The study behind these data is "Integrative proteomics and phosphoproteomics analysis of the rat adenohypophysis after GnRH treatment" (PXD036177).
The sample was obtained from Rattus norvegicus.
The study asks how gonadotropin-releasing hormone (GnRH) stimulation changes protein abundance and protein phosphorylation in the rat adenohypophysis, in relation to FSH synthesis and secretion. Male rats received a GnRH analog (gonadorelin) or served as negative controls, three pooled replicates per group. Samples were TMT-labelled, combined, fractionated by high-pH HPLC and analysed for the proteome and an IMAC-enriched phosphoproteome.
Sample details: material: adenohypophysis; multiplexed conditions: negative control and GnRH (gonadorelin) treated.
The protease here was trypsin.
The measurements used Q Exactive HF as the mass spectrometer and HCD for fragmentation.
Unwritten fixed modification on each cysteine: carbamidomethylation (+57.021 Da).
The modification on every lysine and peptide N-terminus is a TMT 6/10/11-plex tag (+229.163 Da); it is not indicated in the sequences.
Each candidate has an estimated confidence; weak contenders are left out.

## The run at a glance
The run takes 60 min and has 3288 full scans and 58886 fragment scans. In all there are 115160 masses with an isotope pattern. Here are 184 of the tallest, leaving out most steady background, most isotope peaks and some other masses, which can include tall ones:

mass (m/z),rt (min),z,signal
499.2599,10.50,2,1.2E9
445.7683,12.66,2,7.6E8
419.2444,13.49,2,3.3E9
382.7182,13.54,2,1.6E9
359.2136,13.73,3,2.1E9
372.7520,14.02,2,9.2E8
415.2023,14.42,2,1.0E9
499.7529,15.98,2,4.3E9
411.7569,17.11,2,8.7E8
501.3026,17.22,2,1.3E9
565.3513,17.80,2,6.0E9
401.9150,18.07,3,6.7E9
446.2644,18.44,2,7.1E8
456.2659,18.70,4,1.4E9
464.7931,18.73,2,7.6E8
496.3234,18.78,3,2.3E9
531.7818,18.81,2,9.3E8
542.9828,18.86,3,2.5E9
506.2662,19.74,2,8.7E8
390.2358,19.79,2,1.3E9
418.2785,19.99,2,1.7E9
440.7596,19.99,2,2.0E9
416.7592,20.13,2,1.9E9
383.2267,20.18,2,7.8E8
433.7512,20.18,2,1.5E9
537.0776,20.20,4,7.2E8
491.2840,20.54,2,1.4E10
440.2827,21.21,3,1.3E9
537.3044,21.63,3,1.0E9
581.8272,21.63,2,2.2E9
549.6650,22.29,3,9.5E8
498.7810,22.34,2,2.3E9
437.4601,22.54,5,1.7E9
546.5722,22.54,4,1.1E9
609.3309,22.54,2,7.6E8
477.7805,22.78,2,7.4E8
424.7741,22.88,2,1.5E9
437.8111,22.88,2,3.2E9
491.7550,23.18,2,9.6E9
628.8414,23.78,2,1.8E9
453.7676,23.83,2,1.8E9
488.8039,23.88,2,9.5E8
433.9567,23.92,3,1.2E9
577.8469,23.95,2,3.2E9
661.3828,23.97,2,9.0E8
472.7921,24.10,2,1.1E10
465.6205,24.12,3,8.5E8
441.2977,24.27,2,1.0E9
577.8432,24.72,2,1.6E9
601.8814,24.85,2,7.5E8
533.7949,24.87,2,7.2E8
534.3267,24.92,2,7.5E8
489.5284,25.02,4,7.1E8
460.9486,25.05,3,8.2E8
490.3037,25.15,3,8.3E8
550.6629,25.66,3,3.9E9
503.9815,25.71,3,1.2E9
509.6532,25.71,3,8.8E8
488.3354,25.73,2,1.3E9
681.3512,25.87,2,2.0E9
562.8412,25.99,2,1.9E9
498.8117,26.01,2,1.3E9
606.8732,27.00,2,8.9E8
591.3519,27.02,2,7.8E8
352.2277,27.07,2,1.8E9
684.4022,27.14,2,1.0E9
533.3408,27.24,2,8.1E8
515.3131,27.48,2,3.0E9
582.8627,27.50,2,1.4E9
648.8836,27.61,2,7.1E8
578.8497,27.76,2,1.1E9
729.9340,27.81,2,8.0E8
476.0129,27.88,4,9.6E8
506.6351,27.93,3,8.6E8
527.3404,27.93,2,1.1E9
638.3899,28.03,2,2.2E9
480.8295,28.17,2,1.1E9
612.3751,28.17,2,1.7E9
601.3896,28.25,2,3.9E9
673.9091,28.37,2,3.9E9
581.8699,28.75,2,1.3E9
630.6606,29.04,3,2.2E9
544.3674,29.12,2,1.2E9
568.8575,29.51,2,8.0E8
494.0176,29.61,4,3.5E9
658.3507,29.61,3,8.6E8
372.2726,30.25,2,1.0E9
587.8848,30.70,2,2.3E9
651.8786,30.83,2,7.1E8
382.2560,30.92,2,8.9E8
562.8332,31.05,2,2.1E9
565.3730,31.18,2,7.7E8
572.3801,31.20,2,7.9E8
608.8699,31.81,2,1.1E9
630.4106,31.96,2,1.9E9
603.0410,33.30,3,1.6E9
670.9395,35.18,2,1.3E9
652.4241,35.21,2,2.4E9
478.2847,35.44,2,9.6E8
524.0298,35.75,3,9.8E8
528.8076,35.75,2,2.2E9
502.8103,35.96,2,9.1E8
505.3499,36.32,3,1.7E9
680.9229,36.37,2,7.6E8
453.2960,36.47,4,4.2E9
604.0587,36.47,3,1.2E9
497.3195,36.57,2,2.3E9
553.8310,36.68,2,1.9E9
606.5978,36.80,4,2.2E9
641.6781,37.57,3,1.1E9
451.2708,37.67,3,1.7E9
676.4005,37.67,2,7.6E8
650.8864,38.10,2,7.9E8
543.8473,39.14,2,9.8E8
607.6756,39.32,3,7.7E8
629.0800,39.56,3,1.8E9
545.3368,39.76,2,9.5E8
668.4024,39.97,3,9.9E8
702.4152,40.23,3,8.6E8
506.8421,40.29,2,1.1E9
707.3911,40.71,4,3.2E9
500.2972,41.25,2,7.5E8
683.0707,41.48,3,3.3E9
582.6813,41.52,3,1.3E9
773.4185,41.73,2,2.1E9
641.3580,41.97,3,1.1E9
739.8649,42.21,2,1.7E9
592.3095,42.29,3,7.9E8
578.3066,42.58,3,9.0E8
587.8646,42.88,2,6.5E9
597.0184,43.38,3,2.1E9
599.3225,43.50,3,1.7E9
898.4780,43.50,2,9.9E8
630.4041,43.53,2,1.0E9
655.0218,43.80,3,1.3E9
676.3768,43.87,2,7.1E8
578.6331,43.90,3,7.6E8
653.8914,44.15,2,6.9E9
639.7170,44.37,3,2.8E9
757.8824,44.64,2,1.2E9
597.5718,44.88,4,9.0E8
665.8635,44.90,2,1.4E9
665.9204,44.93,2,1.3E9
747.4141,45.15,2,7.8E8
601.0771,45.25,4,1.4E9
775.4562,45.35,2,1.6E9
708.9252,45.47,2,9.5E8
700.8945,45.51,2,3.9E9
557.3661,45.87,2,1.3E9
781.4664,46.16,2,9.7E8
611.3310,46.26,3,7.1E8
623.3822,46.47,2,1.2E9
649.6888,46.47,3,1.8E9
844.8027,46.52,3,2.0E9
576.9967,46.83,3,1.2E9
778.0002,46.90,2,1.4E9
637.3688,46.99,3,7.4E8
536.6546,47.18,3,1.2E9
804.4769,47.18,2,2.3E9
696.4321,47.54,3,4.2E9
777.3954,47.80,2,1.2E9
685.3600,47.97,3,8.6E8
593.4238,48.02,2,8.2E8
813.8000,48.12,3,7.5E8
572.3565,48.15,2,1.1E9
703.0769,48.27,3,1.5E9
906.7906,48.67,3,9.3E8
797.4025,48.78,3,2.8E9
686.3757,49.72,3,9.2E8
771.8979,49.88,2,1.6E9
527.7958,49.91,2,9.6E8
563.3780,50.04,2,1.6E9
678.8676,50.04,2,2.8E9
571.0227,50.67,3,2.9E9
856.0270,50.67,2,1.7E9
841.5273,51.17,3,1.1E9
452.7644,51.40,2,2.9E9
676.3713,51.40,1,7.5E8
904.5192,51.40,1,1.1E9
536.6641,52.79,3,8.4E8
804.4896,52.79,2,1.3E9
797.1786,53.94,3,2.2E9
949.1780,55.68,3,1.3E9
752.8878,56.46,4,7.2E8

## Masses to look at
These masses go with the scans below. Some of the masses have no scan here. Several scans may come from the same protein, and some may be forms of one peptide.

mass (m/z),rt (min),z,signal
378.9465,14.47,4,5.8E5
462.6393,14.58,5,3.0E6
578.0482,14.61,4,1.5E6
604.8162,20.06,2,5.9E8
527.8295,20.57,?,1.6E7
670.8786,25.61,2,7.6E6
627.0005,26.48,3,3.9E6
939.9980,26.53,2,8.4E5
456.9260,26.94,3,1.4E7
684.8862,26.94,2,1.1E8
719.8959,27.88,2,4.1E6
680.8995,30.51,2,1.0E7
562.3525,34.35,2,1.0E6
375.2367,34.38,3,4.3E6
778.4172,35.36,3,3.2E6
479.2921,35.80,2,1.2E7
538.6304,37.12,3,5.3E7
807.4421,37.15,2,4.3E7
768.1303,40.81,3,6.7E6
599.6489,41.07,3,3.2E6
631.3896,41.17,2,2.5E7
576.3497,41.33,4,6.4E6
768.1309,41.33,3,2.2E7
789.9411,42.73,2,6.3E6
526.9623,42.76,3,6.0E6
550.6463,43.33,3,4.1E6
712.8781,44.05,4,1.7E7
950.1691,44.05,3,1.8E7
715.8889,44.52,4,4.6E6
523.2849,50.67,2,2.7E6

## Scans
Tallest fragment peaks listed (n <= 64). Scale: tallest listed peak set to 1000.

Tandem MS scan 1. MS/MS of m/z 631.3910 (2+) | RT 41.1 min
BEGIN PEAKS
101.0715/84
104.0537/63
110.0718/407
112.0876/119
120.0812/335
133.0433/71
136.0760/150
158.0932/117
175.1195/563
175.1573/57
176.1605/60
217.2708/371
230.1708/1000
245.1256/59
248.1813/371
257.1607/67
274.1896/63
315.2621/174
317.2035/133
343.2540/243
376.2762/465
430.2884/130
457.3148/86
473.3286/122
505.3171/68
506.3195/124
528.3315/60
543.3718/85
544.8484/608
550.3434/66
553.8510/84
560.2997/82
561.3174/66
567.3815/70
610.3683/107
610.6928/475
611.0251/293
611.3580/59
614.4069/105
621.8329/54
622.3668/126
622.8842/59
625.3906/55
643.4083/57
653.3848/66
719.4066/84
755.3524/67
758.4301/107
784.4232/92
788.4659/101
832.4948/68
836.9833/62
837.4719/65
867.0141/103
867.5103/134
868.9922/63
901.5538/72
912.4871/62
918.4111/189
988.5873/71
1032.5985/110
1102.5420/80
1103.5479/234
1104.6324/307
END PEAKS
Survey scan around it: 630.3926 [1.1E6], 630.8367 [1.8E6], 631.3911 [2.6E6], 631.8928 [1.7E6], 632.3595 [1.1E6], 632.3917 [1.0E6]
Explained peaks:
y1	175.1195
y2	274.1896
y7	719.4066
y8	832.4948
b1	317.2035
b2	430.2884
b3	543.3718
b4	614.4069
b6	788.4659
b7	901.5538
b8	988.5873
y1-NH3	158.0932
y2-NH3	257.1607
precursor-NH3^2	622.8842
imm. R-NH3	112.0876
cleaved tag	230.1708
What it could be:
1. SLLASSLSVR (0.99)
Looks chimeric with: IYFMAGSSR (2+), giving b2 506.3195, b3 653.3848, y7 755.3524, b4 784.4232, b6 912.4871, y8 918.4111

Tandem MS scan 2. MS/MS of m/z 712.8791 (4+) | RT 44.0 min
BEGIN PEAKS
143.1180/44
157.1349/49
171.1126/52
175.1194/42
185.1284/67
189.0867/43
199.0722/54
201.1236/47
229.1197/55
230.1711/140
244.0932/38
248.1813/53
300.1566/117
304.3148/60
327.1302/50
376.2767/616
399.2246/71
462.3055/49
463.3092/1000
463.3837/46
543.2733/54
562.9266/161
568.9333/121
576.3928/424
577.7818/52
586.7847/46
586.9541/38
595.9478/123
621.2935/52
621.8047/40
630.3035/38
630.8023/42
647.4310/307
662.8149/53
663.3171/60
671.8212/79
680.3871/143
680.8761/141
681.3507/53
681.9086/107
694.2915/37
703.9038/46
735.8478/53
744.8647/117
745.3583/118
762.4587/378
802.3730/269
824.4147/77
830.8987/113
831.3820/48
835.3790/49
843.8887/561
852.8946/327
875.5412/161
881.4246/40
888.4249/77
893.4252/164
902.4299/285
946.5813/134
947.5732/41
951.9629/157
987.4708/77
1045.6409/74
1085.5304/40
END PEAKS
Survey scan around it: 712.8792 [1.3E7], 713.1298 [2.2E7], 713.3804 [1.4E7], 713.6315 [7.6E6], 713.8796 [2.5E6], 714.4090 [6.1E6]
Explained peaks:
y1	376.2767
y2	463.3092
y3	576.3928
y4	647.4310
y5	762.4587
y6	875.5412
y7	946.5813
y8	1045.6409
b8	1085.5304
b8^2	543.2733
b9^2	586.7847
b10^2	630.3035
b13^2	802.3730
b14^2	852.8946
b15^2	902.4299
b16^2	951.9629
b9-H2O^2	577.7818
b10-H2O^2	621.2935
b11-H2O^2	671.8212
b12-H2O^2	735.8478
b14-H2O^2	843.8887
b15-H2O^2	893.4252
int VA-CO	143.1180
int AL-CO	157.1349
int VA	171.1126
int AL	185.1284
int ST	189.0867
int TV	201.1236
int LD	229.1197
int QD	244.0932
int ALD	300.1566
int VALD	399.2246
cleaved tag	230.1711
b10^2 M+1	630.8023
What it could be:
1. QQNSHGGFSSTQDTVVALDALSK (0.99)

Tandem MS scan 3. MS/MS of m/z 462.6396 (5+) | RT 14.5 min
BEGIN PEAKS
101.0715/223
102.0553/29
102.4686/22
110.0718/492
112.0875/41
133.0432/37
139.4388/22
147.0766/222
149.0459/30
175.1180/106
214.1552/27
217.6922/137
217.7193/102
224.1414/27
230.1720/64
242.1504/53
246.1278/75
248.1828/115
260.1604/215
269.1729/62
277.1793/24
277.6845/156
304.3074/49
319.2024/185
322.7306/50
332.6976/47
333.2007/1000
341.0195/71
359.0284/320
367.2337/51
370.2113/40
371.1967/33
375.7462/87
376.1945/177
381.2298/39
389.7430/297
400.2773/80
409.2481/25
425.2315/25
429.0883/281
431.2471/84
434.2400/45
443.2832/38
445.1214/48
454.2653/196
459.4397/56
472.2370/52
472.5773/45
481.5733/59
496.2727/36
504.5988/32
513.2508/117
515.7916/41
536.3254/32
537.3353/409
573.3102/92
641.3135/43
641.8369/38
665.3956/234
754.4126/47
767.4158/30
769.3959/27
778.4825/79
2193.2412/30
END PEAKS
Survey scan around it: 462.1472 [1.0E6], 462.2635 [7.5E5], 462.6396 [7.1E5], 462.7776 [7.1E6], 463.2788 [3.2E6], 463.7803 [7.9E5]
Explained peaks:
y1	175.1180
y3	376.1945
y4	513.2508
y5	641.3135
y7^2	434.2400
b2^2	322.7306
b5^2	515.7916
b6^2	573.3102
b7^2	641.8369
b8^3	481.5733
y7-H2O^2	425.2315
b9-H2O^2	769.3959
imm. Q	101.0715
imm. E	102.0553
imm. H	110.0718
imm. R-NH3	112.0875
imm. C(cam)	133.0432
cleaved tag	230.1720
What it could be:
1. GKPCEDHCILQHSNR (0.99)

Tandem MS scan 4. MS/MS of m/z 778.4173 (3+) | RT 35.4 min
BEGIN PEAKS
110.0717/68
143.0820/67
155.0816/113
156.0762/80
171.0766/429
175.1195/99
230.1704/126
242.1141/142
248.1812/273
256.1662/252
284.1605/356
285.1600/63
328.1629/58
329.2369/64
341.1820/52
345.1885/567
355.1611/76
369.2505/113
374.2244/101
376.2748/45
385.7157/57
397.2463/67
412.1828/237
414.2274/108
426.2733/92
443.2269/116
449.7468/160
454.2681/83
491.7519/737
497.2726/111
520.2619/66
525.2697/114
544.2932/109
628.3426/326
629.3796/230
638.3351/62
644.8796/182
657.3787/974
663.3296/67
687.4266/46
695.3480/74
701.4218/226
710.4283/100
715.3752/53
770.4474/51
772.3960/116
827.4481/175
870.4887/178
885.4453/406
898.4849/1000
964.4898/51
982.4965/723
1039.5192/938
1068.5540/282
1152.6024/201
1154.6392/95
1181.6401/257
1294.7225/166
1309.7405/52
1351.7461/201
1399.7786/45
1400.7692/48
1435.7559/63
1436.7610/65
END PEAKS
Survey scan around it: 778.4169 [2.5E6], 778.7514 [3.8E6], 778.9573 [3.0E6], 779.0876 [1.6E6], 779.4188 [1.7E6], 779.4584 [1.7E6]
Explained peaks:
y1	175.1195
y3	345.1885
y6	628.3426
y7	715.3752
y8	772.3960
y9	885.4453
y9^2	443.2269
y10	982.4965
y10^2	491.7519
y11	1039.5192
y11^2	520.2619
y12	1152.6024
y15	1435.7559
b2	374.2244
b4	544.2932
b5	657.3787
b7	827.4481
b8	898.4849
b10	1068.5540
b11	1181.6401
b12	1294.7225
b13	1351.7461
y3-NH3	328.1629
y10-H2O	964.4898
a5	629.3796
a8	870.4887
int P(ox)G-CO	143.0820
int GP	155.0816
int P(ox)G	171.0766
int P(ox)GA	242.1141
int P(ox)GL	284.1605
int GLP(ox)G	341.1820
int P(ox)GAP(ox)	355.1611
int P(ox)GLI	397.2463
int P(ox)GAP(ox)G	412.1828
int P(ox)GLIG	454.2681
int P(ox)GLP(ox)GA	525.2697
cleaved tag	230.1704
y15 M+1	1436.7610
What it could be:
1. GSP(ox)GLP(ox)GAP(ox)GLIGPP(ox)GSP(ox)GIP(ox)GR (0.75)

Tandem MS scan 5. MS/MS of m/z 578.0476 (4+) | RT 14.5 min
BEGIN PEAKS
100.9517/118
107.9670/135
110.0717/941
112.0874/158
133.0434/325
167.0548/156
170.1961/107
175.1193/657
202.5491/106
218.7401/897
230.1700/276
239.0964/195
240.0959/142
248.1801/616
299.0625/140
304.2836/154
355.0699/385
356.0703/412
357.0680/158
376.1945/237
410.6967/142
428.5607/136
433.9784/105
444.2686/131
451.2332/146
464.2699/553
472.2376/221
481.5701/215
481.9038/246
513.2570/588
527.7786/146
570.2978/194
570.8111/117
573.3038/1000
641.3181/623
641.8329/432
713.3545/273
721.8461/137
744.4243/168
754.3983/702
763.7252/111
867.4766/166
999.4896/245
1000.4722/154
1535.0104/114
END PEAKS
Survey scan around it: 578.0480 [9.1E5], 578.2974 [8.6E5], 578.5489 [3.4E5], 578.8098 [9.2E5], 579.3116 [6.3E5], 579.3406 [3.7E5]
Same neutral mass as scan 3, at another charge and at about the same time. Shared peaks include that scan's b6^2, b7^2, b8^3, y1, y3, y4 and y5.
Explained peaks:
y1	175.1193
y3	376.1945
y4	513.2570
y5	641.3181
y6	754.3983
y7	867.4766
b6^2	573.3038
b7^2	641.8329
b8^2	721.8461
b8^3	481.5701
imm. H	110.0717
imm. R-NH3	112.0874
imm. C(cam)	133.0434
cleaved tag	230.1700
b8^3 M+1	481.9038
What it could be:
1. GKPCEDHCILQHSNR (0.99)

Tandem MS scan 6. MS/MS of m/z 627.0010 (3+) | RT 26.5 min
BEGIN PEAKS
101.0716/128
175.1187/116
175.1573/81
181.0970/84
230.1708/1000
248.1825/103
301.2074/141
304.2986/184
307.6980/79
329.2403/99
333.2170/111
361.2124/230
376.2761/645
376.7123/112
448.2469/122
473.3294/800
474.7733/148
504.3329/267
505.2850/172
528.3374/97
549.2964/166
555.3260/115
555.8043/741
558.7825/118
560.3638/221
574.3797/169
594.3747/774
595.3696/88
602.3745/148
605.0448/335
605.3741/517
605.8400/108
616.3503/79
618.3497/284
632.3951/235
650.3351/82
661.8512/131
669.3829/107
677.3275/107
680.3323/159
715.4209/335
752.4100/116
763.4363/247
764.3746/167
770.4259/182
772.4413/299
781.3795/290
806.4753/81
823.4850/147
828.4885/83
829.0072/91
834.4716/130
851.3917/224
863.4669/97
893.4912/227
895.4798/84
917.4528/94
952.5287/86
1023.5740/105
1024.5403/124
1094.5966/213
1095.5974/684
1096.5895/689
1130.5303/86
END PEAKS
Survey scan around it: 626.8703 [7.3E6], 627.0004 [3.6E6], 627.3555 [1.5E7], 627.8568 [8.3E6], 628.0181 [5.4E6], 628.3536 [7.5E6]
Explained peaks:
y1	376.2761
y2	504.3329
y3	632.3951
y4	763.4363
y5	834.4716
b1	329.2403
b3	555.3260
b4	669.3829
b5	770.4259
b6	917.4528
b5-H2O	752.4100
imm. Q	101.0716
cleaved tag	230.1708
What it could be:
1. VPENTM(ox)QAMQQK (0.99)

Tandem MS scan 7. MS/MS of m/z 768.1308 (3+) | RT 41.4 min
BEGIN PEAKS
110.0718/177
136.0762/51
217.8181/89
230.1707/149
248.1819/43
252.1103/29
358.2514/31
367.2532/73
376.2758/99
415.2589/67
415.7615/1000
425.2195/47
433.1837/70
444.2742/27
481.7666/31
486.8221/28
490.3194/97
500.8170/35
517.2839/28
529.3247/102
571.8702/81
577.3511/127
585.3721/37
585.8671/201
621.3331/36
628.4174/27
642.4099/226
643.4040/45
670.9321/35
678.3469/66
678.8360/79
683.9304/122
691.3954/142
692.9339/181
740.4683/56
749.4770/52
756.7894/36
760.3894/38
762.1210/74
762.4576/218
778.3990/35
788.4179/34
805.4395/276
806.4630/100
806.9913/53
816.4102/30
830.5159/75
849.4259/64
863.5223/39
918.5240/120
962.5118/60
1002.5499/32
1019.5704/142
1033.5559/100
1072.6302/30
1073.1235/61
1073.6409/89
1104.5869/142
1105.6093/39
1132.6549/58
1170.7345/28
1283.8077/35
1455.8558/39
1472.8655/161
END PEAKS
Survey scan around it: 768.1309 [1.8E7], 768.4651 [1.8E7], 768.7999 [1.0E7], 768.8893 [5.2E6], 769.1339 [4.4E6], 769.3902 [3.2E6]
Explained peaks:
y1	376.2758
y2	490.3194
y3	577.3511
y4	691.3954
y5	805.4395
y6	918.5240
y7	1019.5704
y8	1132.6549
y12	1472.8655
b2^2	358.2514
b3	830.5159
b3^2	415.7615
b4^2	444.2742
b5^2	500.8170
b6^2	529.3247
b7	1170.7345
b7^2	585.8671
b8	1283.8077
b8^2	642.4099
b9^2	692.9339
b10^2	749.4770
b12^2	863.5223
y5-NH3	788.4179
y7-NH3	1002.5499
b9-H2O^2	683.9304
b10-H2O^2	740.4683
precursor-H2O^3	762.1210
precursor-NH3^3	762.4576
cleaved tag	230.1707
What it could be:
1. KQN(deam)GIGILTLNNSNK (0.99)

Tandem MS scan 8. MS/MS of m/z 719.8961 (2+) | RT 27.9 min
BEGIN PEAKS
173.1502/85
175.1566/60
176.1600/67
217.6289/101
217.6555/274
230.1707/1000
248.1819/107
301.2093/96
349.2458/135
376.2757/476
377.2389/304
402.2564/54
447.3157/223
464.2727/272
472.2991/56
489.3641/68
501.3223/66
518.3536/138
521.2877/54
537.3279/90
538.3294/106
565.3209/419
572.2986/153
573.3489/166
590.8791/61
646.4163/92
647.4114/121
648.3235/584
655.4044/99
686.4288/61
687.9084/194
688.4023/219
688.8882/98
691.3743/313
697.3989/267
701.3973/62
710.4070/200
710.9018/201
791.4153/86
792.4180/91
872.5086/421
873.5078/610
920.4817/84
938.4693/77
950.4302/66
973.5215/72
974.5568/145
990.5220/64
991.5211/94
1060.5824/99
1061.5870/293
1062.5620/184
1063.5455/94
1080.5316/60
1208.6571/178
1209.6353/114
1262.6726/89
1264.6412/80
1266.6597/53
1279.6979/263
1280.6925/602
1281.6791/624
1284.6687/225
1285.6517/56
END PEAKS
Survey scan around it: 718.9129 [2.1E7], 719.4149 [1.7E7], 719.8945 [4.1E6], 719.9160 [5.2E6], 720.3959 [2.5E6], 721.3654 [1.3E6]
Explained peaks:
y1	376.2757
y2	489.3641
y5	938.4693
b1	301.2093
b2	402.2564
b3	501.3223
b6	950.4302
precursor-H2O^2	710.9018
cleaved tag	230.1707
What it could be:
1. ATVCCELK (0.90)
Looks chimeric with: FSTPEQAAK (2+), giving y2 447.3157, b2 464.2727, y3 518.3536, b3 565.3209, b5 791.4153, y6 872.5086, y8 1060.5824

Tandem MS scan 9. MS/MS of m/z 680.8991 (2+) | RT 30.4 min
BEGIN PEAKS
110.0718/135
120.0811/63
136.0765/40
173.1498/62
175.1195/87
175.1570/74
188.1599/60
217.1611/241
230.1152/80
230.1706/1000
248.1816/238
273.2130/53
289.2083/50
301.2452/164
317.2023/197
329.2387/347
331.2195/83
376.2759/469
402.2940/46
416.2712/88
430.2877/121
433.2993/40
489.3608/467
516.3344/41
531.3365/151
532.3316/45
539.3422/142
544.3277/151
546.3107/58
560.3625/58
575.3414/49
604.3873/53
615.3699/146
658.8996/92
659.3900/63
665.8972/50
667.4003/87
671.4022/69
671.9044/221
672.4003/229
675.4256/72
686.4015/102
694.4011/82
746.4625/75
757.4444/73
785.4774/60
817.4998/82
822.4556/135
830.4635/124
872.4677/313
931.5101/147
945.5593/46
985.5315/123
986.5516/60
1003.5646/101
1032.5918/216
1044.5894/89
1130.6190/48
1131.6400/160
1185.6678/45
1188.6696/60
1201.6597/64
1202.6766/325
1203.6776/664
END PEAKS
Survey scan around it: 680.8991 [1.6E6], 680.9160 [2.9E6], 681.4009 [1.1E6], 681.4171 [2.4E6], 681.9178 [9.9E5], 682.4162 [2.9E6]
Explained peaks:
y1	376.2759
y2	539.3422
y3	667.4003
y4	830.4635
y5	931.5101
y6	1044.5894
b1	317.2023
b2	430.2877
b3	531.3365
b4	694.4011
b5	822.4556
b6	985.5315
a1	289.2083
a2	402.2940
precursor-H2O^2	671.9044
imm. Y	136.0765
cleaved tag	230.1706
precursor-H2O^2 M+1	672.4003
What it could be:
1. SLTYQYK (0.99)
Looks chimeric with: VSQAAADLK (2+), giving b2 416.2712, y2 489.3608, b3 544.3277, y3 604.3873, b4 615.3699, y4 675.4256, b5 686.4015, y5 746.4625, b6 757.4444, y6 817.4998, b7 872.4677, y7 945.5593, y8 1032.5918

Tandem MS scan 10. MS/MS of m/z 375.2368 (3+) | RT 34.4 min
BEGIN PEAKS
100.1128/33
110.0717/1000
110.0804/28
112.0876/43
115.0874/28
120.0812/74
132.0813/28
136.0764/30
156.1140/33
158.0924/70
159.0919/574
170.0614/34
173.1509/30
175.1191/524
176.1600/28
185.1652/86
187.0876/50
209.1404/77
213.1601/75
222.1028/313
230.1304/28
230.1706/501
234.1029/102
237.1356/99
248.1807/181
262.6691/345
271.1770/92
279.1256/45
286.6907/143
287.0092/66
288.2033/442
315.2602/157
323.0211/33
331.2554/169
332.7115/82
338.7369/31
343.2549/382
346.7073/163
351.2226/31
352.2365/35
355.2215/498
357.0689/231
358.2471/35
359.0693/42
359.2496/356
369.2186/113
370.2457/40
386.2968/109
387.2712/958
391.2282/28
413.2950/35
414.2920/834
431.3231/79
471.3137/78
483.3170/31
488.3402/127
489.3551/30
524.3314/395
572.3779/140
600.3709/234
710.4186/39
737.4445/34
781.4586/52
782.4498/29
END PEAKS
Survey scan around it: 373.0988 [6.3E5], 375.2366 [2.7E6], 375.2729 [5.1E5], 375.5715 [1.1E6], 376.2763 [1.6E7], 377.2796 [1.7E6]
Explained peaks:
y1	175.1191
y2	288.2033
y3	387.2712
y4	524.3314
y4^2	262.6691
y6^2	391.2282
b1	343.2549
b2	414.2920
b3	600.3709
b4^2	369.2186
y1-NH3	158.0924
y2-NH3	271.1770
y3-NH3	370.2457
a1	315.2602
a2	386.2968
a3	572.3779
int VI-CO	185.1652
int HV-CO	209.1404
int VI	213.1601
int HV	237.1356
imm. H	110.0717
imm. R-NH3	112.0876
imm. W	159.0919
cleaved tag	230.1706
What it could be:
1. IAWHVIR (0.99)

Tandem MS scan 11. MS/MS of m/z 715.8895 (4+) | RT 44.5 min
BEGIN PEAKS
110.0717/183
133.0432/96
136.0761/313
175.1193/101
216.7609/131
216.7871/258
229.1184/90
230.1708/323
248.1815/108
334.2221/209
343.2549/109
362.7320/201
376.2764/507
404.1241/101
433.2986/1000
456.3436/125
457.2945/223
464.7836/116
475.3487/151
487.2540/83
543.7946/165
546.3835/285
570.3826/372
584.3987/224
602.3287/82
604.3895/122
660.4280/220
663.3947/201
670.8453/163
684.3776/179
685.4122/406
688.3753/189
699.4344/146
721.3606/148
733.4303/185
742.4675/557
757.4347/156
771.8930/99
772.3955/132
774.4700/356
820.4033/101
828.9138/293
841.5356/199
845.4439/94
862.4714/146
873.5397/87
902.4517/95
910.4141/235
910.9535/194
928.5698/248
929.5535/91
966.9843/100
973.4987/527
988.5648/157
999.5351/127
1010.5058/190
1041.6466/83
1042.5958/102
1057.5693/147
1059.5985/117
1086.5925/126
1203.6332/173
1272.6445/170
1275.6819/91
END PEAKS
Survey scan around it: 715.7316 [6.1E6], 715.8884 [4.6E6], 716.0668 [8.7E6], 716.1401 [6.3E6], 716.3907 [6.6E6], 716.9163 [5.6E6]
Explained peaks:
y1	376.2764
y2	475.3487
y3	604.3895
y4	733.4303
y5	862.4714
y6	999.5351
y8	1203.6332
y9^2	670.8453
y11^2	771.8930
y12^2	828.9138
y14^2	966.9843
y15^2	1010.5058
b1	343.2549
b2	456.3436
b3	584.3987
b5	742.4675
b6	841.5356
b7	928.5698
b8	1041.6466
y5-NH3	845.4439
y12-NH3^2	820.4033
imm. H	110.0717
imm. Y	136.0761
cleaved tag	230.1708
y11^2 M+1	772.3955
What it could be:
1. ILQTGVSLYNTTHGFHEEEVK (0.99)
Looks chimeric with: QVIDCQLADVNNLGK (3+), giving y2 433.2986, b2 457.2945, y3 546.3835, b3 570.3826, y4 660.4280, b4 685.4122, y5 774.4700, y6 873.5397, b6 973.4987, y7 988.5648, y8 1059.5985, b9 1272.6445

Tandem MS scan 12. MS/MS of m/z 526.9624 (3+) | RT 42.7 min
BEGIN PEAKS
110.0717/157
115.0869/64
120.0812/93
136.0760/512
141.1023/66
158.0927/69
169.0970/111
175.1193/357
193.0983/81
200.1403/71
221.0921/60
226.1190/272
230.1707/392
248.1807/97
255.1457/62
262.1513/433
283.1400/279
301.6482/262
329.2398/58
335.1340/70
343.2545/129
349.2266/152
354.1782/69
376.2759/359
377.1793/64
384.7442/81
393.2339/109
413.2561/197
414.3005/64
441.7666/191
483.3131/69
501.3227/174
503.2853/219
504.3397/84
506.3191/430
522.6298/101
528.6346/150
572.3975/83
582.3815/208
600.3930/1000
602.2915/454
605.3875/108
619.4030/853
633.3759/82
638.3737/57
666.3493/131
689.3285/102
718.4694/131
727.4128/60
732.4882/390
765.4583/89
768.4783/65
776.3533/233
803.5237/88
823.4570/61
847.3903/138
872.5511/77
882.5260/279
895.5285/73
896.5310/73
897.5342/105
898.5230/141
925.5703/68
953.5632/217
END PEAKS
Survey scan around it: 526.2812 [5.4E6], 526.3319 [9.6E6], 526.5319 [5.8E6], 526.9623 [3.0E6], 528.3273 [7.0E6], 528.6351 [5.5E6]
Explained peaks:
y1	175.1193
y2	262.1513
y3	377.1793
y5	602.2915
y5^2	301.6482
y6	689.3285
y7	776.3533
y8	847.3903
b1	393.2339
b2	506.3191
b3	619.4030
b4	732.4882
b5	803.5237
y1-NH3	158.0927
b6-H2O	872.5511
imm. Y	136.0760
cleaved tag	230.1707
What it could be:
1. YLLLASSPQDSR (0.99)

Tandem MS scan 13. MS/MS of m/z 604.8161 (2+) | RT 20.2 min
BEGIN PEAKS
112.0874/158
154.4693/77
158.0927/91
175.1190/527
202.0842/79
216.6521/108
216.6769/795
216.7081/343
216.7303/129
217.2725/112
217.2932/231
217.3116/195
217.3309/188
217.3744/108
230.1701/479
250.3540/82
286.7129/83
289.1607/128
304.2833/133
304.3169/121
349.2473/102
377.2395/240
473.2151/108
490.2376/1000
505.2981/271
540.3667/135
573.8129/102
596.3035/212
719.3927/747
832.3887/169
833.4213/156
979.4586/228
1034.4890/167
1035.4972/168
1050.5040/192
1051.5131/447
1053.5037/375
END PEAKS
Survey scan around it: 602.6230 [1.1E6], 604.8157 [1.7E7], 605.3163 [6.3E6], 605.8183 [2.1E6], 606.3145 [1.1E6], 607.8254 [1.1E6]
Explained peaks:
y1	175.1190
y2	289.1607
y4	490.2376
y7	832.3887
b1	377.2395
b2	505.2981
b4	719.3927
y1-NH3	158.0927
y4-NH3	473.2151
a1	349.2473
precursor-NH3^2	596.3035
int NS	202.0842
imm. R-NH3	112.0874
cleaved tag	230.1701
What it could be:
1. FQVDNSNR (0.99)

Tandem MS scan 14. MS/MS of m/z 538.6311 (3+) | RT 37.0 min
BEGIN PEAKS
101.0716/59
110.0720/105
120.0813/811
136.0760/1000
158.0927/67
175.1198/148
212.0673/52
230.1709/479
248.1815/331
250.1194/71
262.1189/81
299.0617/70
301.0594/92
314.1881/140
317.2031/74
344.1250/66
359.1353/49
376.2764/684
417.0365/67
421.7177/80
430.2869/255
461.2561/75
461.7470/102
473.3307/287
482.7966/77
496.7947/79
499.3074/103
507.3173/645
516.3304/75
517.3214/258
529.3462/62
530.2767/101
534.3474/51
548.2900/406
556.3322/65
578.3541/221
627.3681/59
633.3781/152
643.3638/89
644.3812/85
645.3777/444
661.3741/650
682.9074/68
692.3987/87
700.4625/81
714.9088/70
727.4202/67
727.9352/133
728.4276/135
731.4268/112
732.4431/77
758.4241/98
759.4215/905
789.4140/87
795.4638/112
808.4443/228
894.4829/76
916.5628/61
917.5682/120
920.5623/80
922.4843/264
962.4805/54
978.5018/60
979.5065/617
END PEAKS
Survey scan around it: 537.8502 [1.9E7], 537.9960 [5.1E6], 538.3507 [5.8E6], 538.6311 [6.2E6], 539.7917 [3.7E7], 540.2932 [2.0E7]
Explained peaks:
y1	376.2764
y2	507.3173
y3	578.3541
y4	692.3987
b1	317.2031
b3	461.2561
b4	548.2900
b5	661.3741
b6	808.4443
b7	922.4843
y5-NH3	789.4140
b4-H2O	530.2767
b5-H2O	643.3638
a5	633.3781
imm. F	120.0813
cleaved tag	230.1709
What it could be:
1. SSGSLFNNAMK (0.99)

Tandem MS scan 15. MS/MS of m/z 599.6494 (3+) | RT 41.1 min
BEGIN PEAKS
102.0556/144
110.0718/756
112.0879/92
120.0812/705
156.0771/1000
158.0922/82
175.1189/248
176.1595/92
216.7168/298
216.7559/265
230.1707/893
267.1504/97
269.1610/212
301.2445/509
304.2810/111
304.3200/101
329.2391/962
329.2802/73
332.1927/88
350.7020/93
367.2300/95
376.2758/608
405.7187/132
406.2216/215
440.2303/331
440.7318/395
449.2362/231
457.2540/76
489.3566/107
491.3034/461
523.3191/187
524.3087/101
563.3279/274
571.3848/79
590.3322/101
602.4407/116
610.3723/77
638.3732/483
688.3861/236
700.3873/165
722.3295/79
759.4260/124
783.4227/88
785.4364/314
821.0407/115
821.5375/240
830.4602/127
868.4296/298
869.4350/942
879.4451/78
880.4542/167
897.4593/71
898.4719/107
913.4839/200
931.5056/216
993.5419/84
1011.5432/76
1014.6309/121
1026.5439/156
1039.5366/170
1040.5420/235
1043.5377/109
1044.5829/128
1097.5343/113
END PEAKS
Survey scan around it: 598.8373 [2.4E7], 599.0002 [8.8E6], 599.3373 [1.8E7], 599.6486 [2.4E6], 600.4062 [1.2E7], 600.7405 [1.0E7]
Explained peaks:
y1	175.1189
y4	563.3279
y5	700.3873
y5^2	350.7020
b2	524.3087
b5	783.4227
b8	1097.5343
y1-NH3	158.0922
y7-NH3	868.4296
imm. E	102.0556
imm. H	110.0718
imm. R-NH3	112.0879
imm. F	120.0812
cleaved tag	230.1707
What it could be:
1. FFTTGENAHIFQR (0.90)

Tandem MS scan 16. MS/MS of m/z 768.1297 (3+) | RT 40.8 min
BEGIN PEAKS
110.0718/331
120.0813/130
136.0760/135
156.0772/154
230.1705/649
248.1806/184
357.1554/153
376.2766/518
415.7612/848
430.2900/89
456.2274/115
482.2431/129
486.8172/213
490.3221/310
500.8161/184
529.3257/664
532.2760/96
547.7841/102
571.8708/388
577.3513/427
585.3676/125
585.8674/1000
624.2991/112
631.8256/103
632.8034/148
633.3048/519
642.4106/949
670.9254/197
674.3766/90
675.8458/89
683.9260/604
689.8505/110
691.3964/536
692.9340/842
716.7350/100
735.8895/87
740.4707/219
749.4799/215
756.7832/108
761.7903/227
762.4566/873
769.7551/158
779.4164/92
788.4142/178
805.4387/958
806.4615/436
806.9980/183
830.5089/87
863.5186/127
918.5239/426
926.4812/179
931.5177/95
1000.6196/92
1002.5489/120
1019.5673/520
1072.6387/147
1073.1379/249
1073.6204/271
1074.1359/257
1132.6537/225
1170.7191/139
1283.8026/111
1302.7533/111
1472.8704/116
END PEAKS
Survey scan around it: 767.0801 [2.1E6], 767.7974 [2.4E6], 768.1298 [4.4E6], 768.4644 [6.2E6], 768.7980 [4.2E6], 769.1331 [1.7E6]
Same precursor as scan 7. Recurring here: scan 7's y2, y3, y4, y5, y6, y7, y8 and y12.
Explained peaks:
y1	376.2766
y2	490.3221
y3	577.3513
y4	691.3964
y5	805.4387
y6	918.5239
y7	1019.5673
y8	1132.6537
y10	1302.7533
y12	1472.8704
b3	830.5089
b3^2	415.7612
b5	1000.6196
b5^2	500.8161
b6^2	529.3257
b7	1170.7191
b7^2	585.8674
b8	1283.8026
b8^2	642.4106
b9^2	692.9340
b10^2	749.4799
b12^2	863.5186
y5-NH3	788.4142
y7-NH3	1002.5489
b9-H2O^2	683.9260
b10-H2O^2	740.4707
precursor-NH3^3	762.4566
cleaved tag	230.1705
What it could be:
1. KQN(deam)GIGILTLNNSNK (0.98)

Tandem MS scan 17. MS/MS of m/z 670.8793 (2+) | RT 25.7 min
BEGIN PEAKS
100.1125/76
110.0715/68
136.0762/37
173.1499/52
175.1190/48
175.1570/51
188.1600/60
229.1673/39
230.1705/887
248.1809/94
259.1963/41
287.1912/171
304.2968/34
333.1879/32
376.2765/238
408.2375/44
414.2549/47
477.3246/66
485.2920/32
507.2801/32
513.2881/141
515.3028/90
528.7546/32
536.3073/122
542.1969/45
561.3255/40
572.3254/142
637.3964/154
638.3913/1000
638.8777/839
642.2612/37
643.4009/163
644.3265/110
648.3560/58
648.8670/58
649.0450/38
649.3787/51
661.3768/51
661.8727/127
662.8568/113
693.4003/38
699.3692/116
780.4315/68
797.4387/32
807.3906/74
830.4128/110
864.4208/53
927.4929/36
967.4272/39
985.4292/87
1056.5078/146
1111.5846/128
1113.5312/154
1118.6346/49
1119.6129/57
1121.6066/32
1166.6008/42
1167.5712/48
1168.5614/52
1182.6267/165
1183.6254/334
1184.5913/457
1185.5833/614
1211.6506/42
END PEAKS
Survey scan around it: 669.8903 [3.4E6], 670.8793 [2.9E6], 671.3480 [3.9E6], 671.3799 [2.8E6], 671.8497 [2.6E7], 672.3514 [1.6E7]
Explained peaks:
y1	376.2765
y2	477.3246
y4	693.4003
y5	780.4315
y6	927.4929
b2	414.2549
b3	561.3255
b4	648.3560
precursor-H2O^2	661.8727
cleaved tag	230.1705
What it could be:
1. PSFSSETK (0.70)

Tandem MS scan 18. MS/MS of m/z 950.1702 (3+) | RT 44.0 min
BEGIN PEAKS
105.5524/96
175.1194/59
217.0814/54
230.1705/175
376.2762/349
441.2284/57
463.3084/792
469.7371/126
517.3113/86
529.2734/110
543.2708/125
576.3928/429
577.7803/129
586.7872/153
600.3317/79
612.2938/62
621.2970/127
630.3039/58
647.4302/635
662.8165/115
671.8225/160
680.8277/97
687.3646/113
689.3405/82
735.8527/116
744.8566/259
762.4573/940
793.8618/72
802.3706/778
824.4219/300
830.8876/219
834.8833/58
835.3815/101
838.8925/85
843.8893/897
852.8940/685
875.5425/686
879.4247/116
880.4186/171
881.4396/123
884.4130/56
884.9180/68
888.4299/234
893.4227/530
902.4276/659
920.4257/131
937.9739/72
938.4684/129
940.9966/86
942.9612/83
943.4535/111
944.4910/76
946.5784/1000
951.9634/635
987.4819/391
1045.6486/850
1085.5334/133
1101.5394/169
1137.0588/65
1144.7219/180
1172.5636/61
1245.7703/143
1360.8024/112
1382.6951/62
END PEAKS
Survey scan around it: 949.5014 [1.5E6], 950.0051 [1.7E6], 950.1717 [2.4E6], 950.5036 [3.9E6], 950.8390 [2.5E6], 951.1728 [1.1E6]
The same neutral mass as scan 2, in a different charge state and at about the same time. The peaks in common include scan 2's y1, y2, y3, y4, y5, y6, y7 and y8.
Explained peaks:
y1	376.2762
y2	463.3084
y3	576.3928
y4	647.4302
y5	762.4573
y6	875.5425
y7	946.5784
y8	1045.6486
y9	1144.7219
y10	1245.7703
y11	1360.8024
b3	600.3317
b4	687.3646
b5	824.4219
b6	881.4396
b6^2	441.2284
b7	938.4684
b7^2	469.7371
b8	1085.5334
b8^2	543.2708
b9	1172.5636
b9^2	586.7872
b10^2	630.3039
b11^2	680.8277
b12^2	744.8566
b13^2	802.3706
b14^2	852.8940
b15^2	902.4276
b16^2	951.9634
b17^2	987.4819
b19^2	1101.5394
b20^2	1137.0588
b9-H2O^2	577.7803
b10-H2O^2	621.2970
b11-H2O^2	671.8225
b12-H2O^2	735.8527
b13-NH3^2	793.8618
b14-H2O^2	843.8893
b15-H2O^2	893.4227
b16-H2O^2	942.9612
b16-NH3^2	943.4535
precursor-NH3^3	944.4910
int DT	217.0814
cleaved tag	230.1705
What it could be:
1. QQNSHGGFSSTQDTVVALDALSK (0.99)

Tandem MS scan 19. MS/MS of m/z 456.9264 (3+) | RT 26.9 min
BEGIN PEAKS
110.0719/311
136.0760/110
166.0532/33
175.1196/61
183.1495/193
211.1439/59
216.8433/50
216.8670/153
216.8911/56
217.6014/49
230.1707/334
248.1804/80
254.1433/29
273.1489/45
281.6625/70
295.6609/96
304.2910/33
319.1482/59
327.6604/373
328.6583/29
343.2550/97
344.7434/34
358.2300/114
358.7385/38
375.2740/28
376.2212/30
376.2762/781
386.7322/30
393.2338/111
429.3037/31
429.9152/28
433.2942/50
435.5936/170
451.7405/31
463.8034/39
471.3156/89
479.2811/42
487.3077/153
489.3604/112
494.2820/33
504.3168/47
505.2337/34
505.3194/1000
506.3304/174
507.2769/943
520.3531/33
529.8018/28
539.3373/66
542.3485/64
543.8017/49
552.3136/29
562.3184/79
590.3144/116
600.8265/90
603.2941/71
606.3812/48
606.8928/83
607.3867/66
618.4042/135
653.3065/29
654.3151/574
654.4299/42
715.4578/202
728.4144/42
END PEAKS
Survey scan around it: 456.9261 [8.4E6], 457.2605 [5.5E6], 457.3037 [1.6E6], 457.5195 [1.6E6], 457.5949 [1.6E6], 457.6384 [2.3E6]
Explained peaks:
y1	376.2762
y2	505.3194
y3	618.4042
y4	715.4578
y4^2	358.2300
b1	393.2338
b2	507.2769
b3	654.3151
y2-H2O	487.3077
b3-CH4SO	590.3144
a2	479.2811
precursor-CH4SO^3	435.5936
int PL-CO	183.1495
int PL	211.1439
imm. Y	136.0760
cleaved tag	230.1707
What it could be:
1. YNM(ox)PLEK (0.99)

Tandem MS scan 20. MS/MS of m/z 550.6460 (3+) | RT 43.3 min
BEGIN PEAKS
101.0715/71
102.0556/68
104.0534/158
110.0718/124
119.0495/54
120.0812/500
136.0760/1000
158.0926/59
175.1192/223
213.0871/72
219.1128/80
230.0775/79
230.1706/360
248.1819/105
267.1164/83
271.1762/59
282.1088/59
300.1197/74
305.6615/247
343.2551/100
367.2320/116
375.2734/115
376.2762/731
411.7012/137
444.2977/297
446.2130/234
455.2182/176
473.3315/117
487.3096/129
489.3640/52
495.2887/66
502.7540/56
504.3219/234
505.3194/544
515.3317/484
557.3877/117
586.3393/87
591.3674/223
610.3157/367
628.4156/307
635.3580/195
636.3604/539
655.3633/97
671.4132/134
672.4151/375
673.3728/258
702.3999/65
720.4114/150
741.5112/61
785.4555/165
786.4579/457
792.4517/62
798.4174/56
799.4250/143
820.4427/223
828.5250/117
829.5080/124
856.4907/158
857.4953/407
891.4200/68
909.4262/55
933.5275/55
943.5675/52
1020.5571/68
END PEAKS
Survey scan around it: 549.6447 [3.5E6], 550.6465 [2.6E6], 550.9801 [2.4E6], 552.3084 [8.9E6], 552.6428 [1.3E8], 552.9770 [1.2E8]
Explained peaks:
y1	175.1192
y4	444.2977
y5	515.3317
y6	628.4156
y8	828.5250
y9	943.5675
b1	367.2320
b2	495.2887
b3	610.3157
b3^2	305.6615
b5^2	411.7012
b6	909.4262
b6^2	455.2182
y1-NH3	158.0926
y2-NH3	271.1762
b6-H2O	891.4200
b6-H2O^2	446.2130
b7-H2O^2	502.7540
int PDS-H2O	282.1088
int PDS	300.1197
imm. Q	101.0715
imm. H	110.0718
cleaved tag	230.1706
What it could be:
1. HQDPDSLIAGVLR (0.99)

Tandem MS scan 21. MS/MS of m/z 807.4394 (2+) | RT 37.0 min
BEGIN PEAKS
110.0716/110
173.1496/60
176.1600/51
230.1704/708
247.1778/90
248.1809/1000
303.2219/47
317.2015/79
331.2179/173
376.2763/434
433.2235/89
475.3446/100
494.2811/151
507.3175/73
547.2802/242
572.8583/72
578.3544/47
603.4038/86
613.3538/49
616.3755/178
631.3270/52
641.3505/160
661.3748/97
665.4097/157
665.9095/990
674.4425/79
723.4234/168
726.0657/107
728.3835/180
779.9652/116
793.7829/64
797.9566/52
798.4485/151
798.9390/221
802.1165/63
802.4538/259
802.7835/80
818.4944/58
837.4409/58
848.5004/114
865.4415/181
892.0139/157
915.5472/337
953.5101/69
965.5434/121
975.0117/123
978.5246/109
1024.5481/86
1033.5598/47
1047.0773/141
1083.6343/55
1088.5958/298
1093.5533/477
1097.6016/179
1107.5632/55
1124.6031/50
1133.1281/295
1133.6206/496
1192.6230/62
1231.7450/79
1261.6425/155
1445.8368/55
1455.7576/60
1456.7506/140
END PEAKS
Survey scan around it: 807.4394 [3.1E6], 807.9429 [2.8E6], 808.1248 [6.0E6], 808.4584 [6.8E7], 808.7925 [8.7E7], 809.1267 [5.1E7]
Same neutral mass as scan 14, in a different charge state and at about the same time. Shared peaks include scan 14's b1, b5, y1, y2 and y3.
Explained peaks:
y1	376.2763
y2	507.3175
y3	578.3544
y6	953.5101
b1	317.2015
b5	661.3748
b9	1107.5632
cleaved tag	230.1704
What it could be:
1. SSGSLFNNAMK (0.90)

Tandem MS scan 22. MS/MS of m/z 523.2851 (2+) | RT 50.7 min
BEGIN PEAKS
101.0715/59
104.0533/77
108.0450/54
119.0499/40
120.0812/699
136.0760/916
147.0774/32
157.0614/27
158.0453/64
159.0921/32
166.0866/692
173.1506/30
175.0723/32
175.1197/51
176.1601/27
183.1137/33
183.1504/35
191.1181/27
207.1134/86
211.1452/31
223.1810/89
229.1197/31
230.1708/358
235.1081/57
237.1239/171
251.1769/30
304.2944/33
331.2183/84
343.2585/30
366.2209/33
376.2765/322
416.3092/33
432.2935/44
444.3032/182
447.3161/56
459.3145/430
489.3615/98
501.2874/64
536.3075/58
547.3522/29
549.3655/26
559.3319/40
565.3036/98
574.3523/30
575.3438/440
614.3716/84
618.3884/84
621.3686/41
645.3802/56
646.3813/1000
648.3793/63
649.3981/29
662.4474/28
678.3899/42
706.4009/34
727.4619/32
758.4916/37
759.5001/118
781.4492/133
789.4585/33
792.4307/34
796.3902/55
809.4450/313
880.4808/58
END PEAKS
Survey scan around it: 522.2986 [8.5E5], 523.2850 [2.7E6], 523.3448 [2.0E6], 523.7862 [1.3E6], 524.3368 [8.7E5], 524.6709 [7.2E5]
Explained peaks:
y1	166.0866
y2	237.1239
b1	331.2183
b2	444.3032
b3	575.3438
b4	646.3813
b5	809.4450
b6	880.4808
a2	416.3092
a3	547.3522
a4	618.3884
a5	781.4492
int AY-CO	207.1134
int AY	235.1081
imm. M	104.0533
imm. F	120.0812
imm. Y	136.0760
cleaved tag	230.1708
What it could be:
1. TLMAYAF (0.95)

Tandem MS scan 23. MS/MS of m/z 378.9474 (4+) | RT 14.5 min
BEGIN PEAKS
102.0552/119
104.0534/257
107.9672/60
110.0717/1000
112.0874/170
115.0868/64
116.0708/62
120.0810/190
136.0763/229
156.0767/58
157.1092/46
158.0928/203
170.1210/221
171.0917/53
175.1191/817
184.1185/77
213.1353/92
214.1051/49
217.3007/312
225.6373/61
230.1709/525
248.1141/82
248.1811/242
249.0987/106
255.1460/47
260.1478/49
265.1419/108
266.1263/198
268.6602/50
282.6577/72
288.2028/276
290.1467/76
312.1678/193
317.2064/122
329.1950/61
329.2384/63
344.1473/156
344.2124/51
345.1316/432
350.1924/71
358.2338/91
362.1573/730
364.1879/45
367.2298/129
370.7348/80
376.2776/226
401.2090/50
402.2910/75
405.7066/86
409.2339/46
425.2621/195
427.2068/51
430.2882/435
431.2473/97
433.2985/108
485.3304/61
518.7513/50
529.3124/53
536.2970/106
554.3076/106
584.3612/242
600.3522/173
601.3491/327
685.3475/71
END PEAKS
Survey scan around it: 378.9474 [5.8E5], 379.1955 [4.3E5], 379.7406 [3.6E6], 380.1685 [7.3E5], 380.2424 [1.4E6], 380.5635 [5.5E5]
Explained peaks:
y1	175.1191
y2	288.2028
y3	425.2621
y3^2	213.1353
y4	554.3076
y5	685.3475
b1	367.2298
b1^2	184.1185
b2^2	225.6373
b3^2	282.6577
b4^2	364.1879
y1-H2O	157.1092
y1-NH3	158.0928
y4-H2O	536.2970
b5-H2O^2	405.7066
imm. E	102.0552
imm. M	104.0534
imm. H	110.0717
imm. R-NH3	112.0874
imm. Y	136.0763
cleaved tag	230.1709
What it could be:
1. HT(-h2o)NYTMEHIR (0.45)
2. HT(-h2o)NYTMEHLR (0.45)
These differ only by I and L, which have the same mass.

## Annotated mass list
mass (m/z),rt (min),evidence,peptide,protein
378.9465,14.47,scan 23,HT(-h2o)NYTMEHIR (I or L uncertain),Actn1 (or a close relative)
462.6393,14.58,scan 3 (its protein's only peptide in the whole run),GKPCEDHCILQHSNR,Abitram (rests on one peptide)
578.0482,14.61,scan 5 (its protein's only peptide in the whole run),GKPCEDHCILQHSNR,Abitram (rests on one peptide)
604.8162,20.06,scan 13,FQVDNSNR,Mug1
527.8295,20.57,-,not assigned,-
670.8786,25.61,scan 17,PSFSSETK (uncertain),"Mug1 (or a close relative), if the peptide is right"
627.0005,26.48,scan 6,VPENTM(ox)QAMQQK,Actn1
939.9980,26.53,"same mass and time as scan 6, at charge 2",VPENTM(ox)QAMQQK,Actn1
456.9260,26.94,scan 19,YNM(ox)PLEK,Mug1
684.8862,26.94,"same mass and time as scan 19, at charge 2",YNM(ox)PLEK,Mug1
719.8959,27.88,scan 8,ATVCCELK,Elp6
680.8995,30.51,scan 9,SLTYQYK,Elp6
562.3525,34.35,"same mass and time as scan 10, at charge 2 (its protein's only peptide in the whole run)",IAWHVIR,Cpb2 (rests on one peptide)
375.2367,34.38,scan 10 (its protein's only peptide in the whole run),IAWHVIR,Cpb2 (rests on one peptide)
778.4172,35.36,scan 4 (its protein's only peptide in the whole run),GSP(ox)GLP(ox)GAP(ox)GLIGPP(ox)GSP(ox)GIP(ox)GR (uncertain),"Col4a5, if the peptide is right (rests on one peptide)"
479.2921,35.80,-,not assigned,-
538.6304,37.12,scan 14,SSGSLFNNAMK,Mug1 (or a close relative)
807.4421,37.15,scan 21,SSGSLFNNAMK,Mug1 (or a close relative)
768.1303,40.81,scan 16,KQN(deam)GIGILTLNNSNK,Echdc1
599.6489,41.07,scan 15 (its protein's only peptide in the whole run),FFTTGENAHIFQR,Cacng6 (rests on one peptide)
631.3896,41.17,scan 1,SLLASSLSVR,Echdc1
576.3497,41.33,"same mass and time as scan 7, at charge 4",KQN(deam)GIGILTLNNSNK,Echdc1
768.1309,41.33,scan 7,KQN(deam)GIGILTLNNSNK,Echdc1
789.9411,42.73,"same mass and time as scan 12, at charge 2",YLLLASSPQDSR,Tbc1d17
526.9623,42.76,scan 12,YLLLASSPQDSR,Tbc1d17
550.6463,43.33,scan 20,HQDPDSLIAGVLR,Tbc1d17
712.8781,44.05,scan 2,QQNSHGGFSSTQDTVVALDALSK,Mug1 (or a close relative)
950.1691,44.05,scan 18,QQNSHGGFSSTQDTVVALDALSK,Mug1 (or a close relative)
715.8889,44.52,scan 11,ILQTGVSLYNTTHGFHEEEVK,Echdc1
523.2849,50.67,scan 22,TLMAYAF,Mug1

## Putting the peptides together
- Scans 1, 7, 11 and 16: 3 peptides of Ethylmalonyl-CoA decarboxylase (Echdc1, Q6AYG5). These scans cover residues 4-13, 16-36 and 52-66 of its 299 residues.
- Scans 2, 13, 14, 18, 19, 21 and 22: 5 peptides of Murinoglobulin-1 (Mug1, Q03626). These scans cover residues 1095-1105, 1161-1167, 1254-1276, 1303-1310 and 1343-1349 of its 1487 residues. 2 of the peptides could also come from a close relative. Scan 17 may belong here too.
- Scans 6 and 23: 2 peptides of Alpha-actinin-1 (Actn1, Q9Z1P2). These scans cover residues 301-312 and 705-714 of its 892 residues. 1 of the peptides could also come from a close relative.
- Scans 8 and 9: 2 peptides of Elongator complex protein 6 (Elp6, B2RYG8). These scans cover residues 168-175 and 242-248 of its 266 residues.
- Scans 12 and 20: 2 peptides of TBC1 domain family member 17 (Tbc1d17, A6JAS9). These scans cover residues 24-36 and 171-182 of its 646 residues.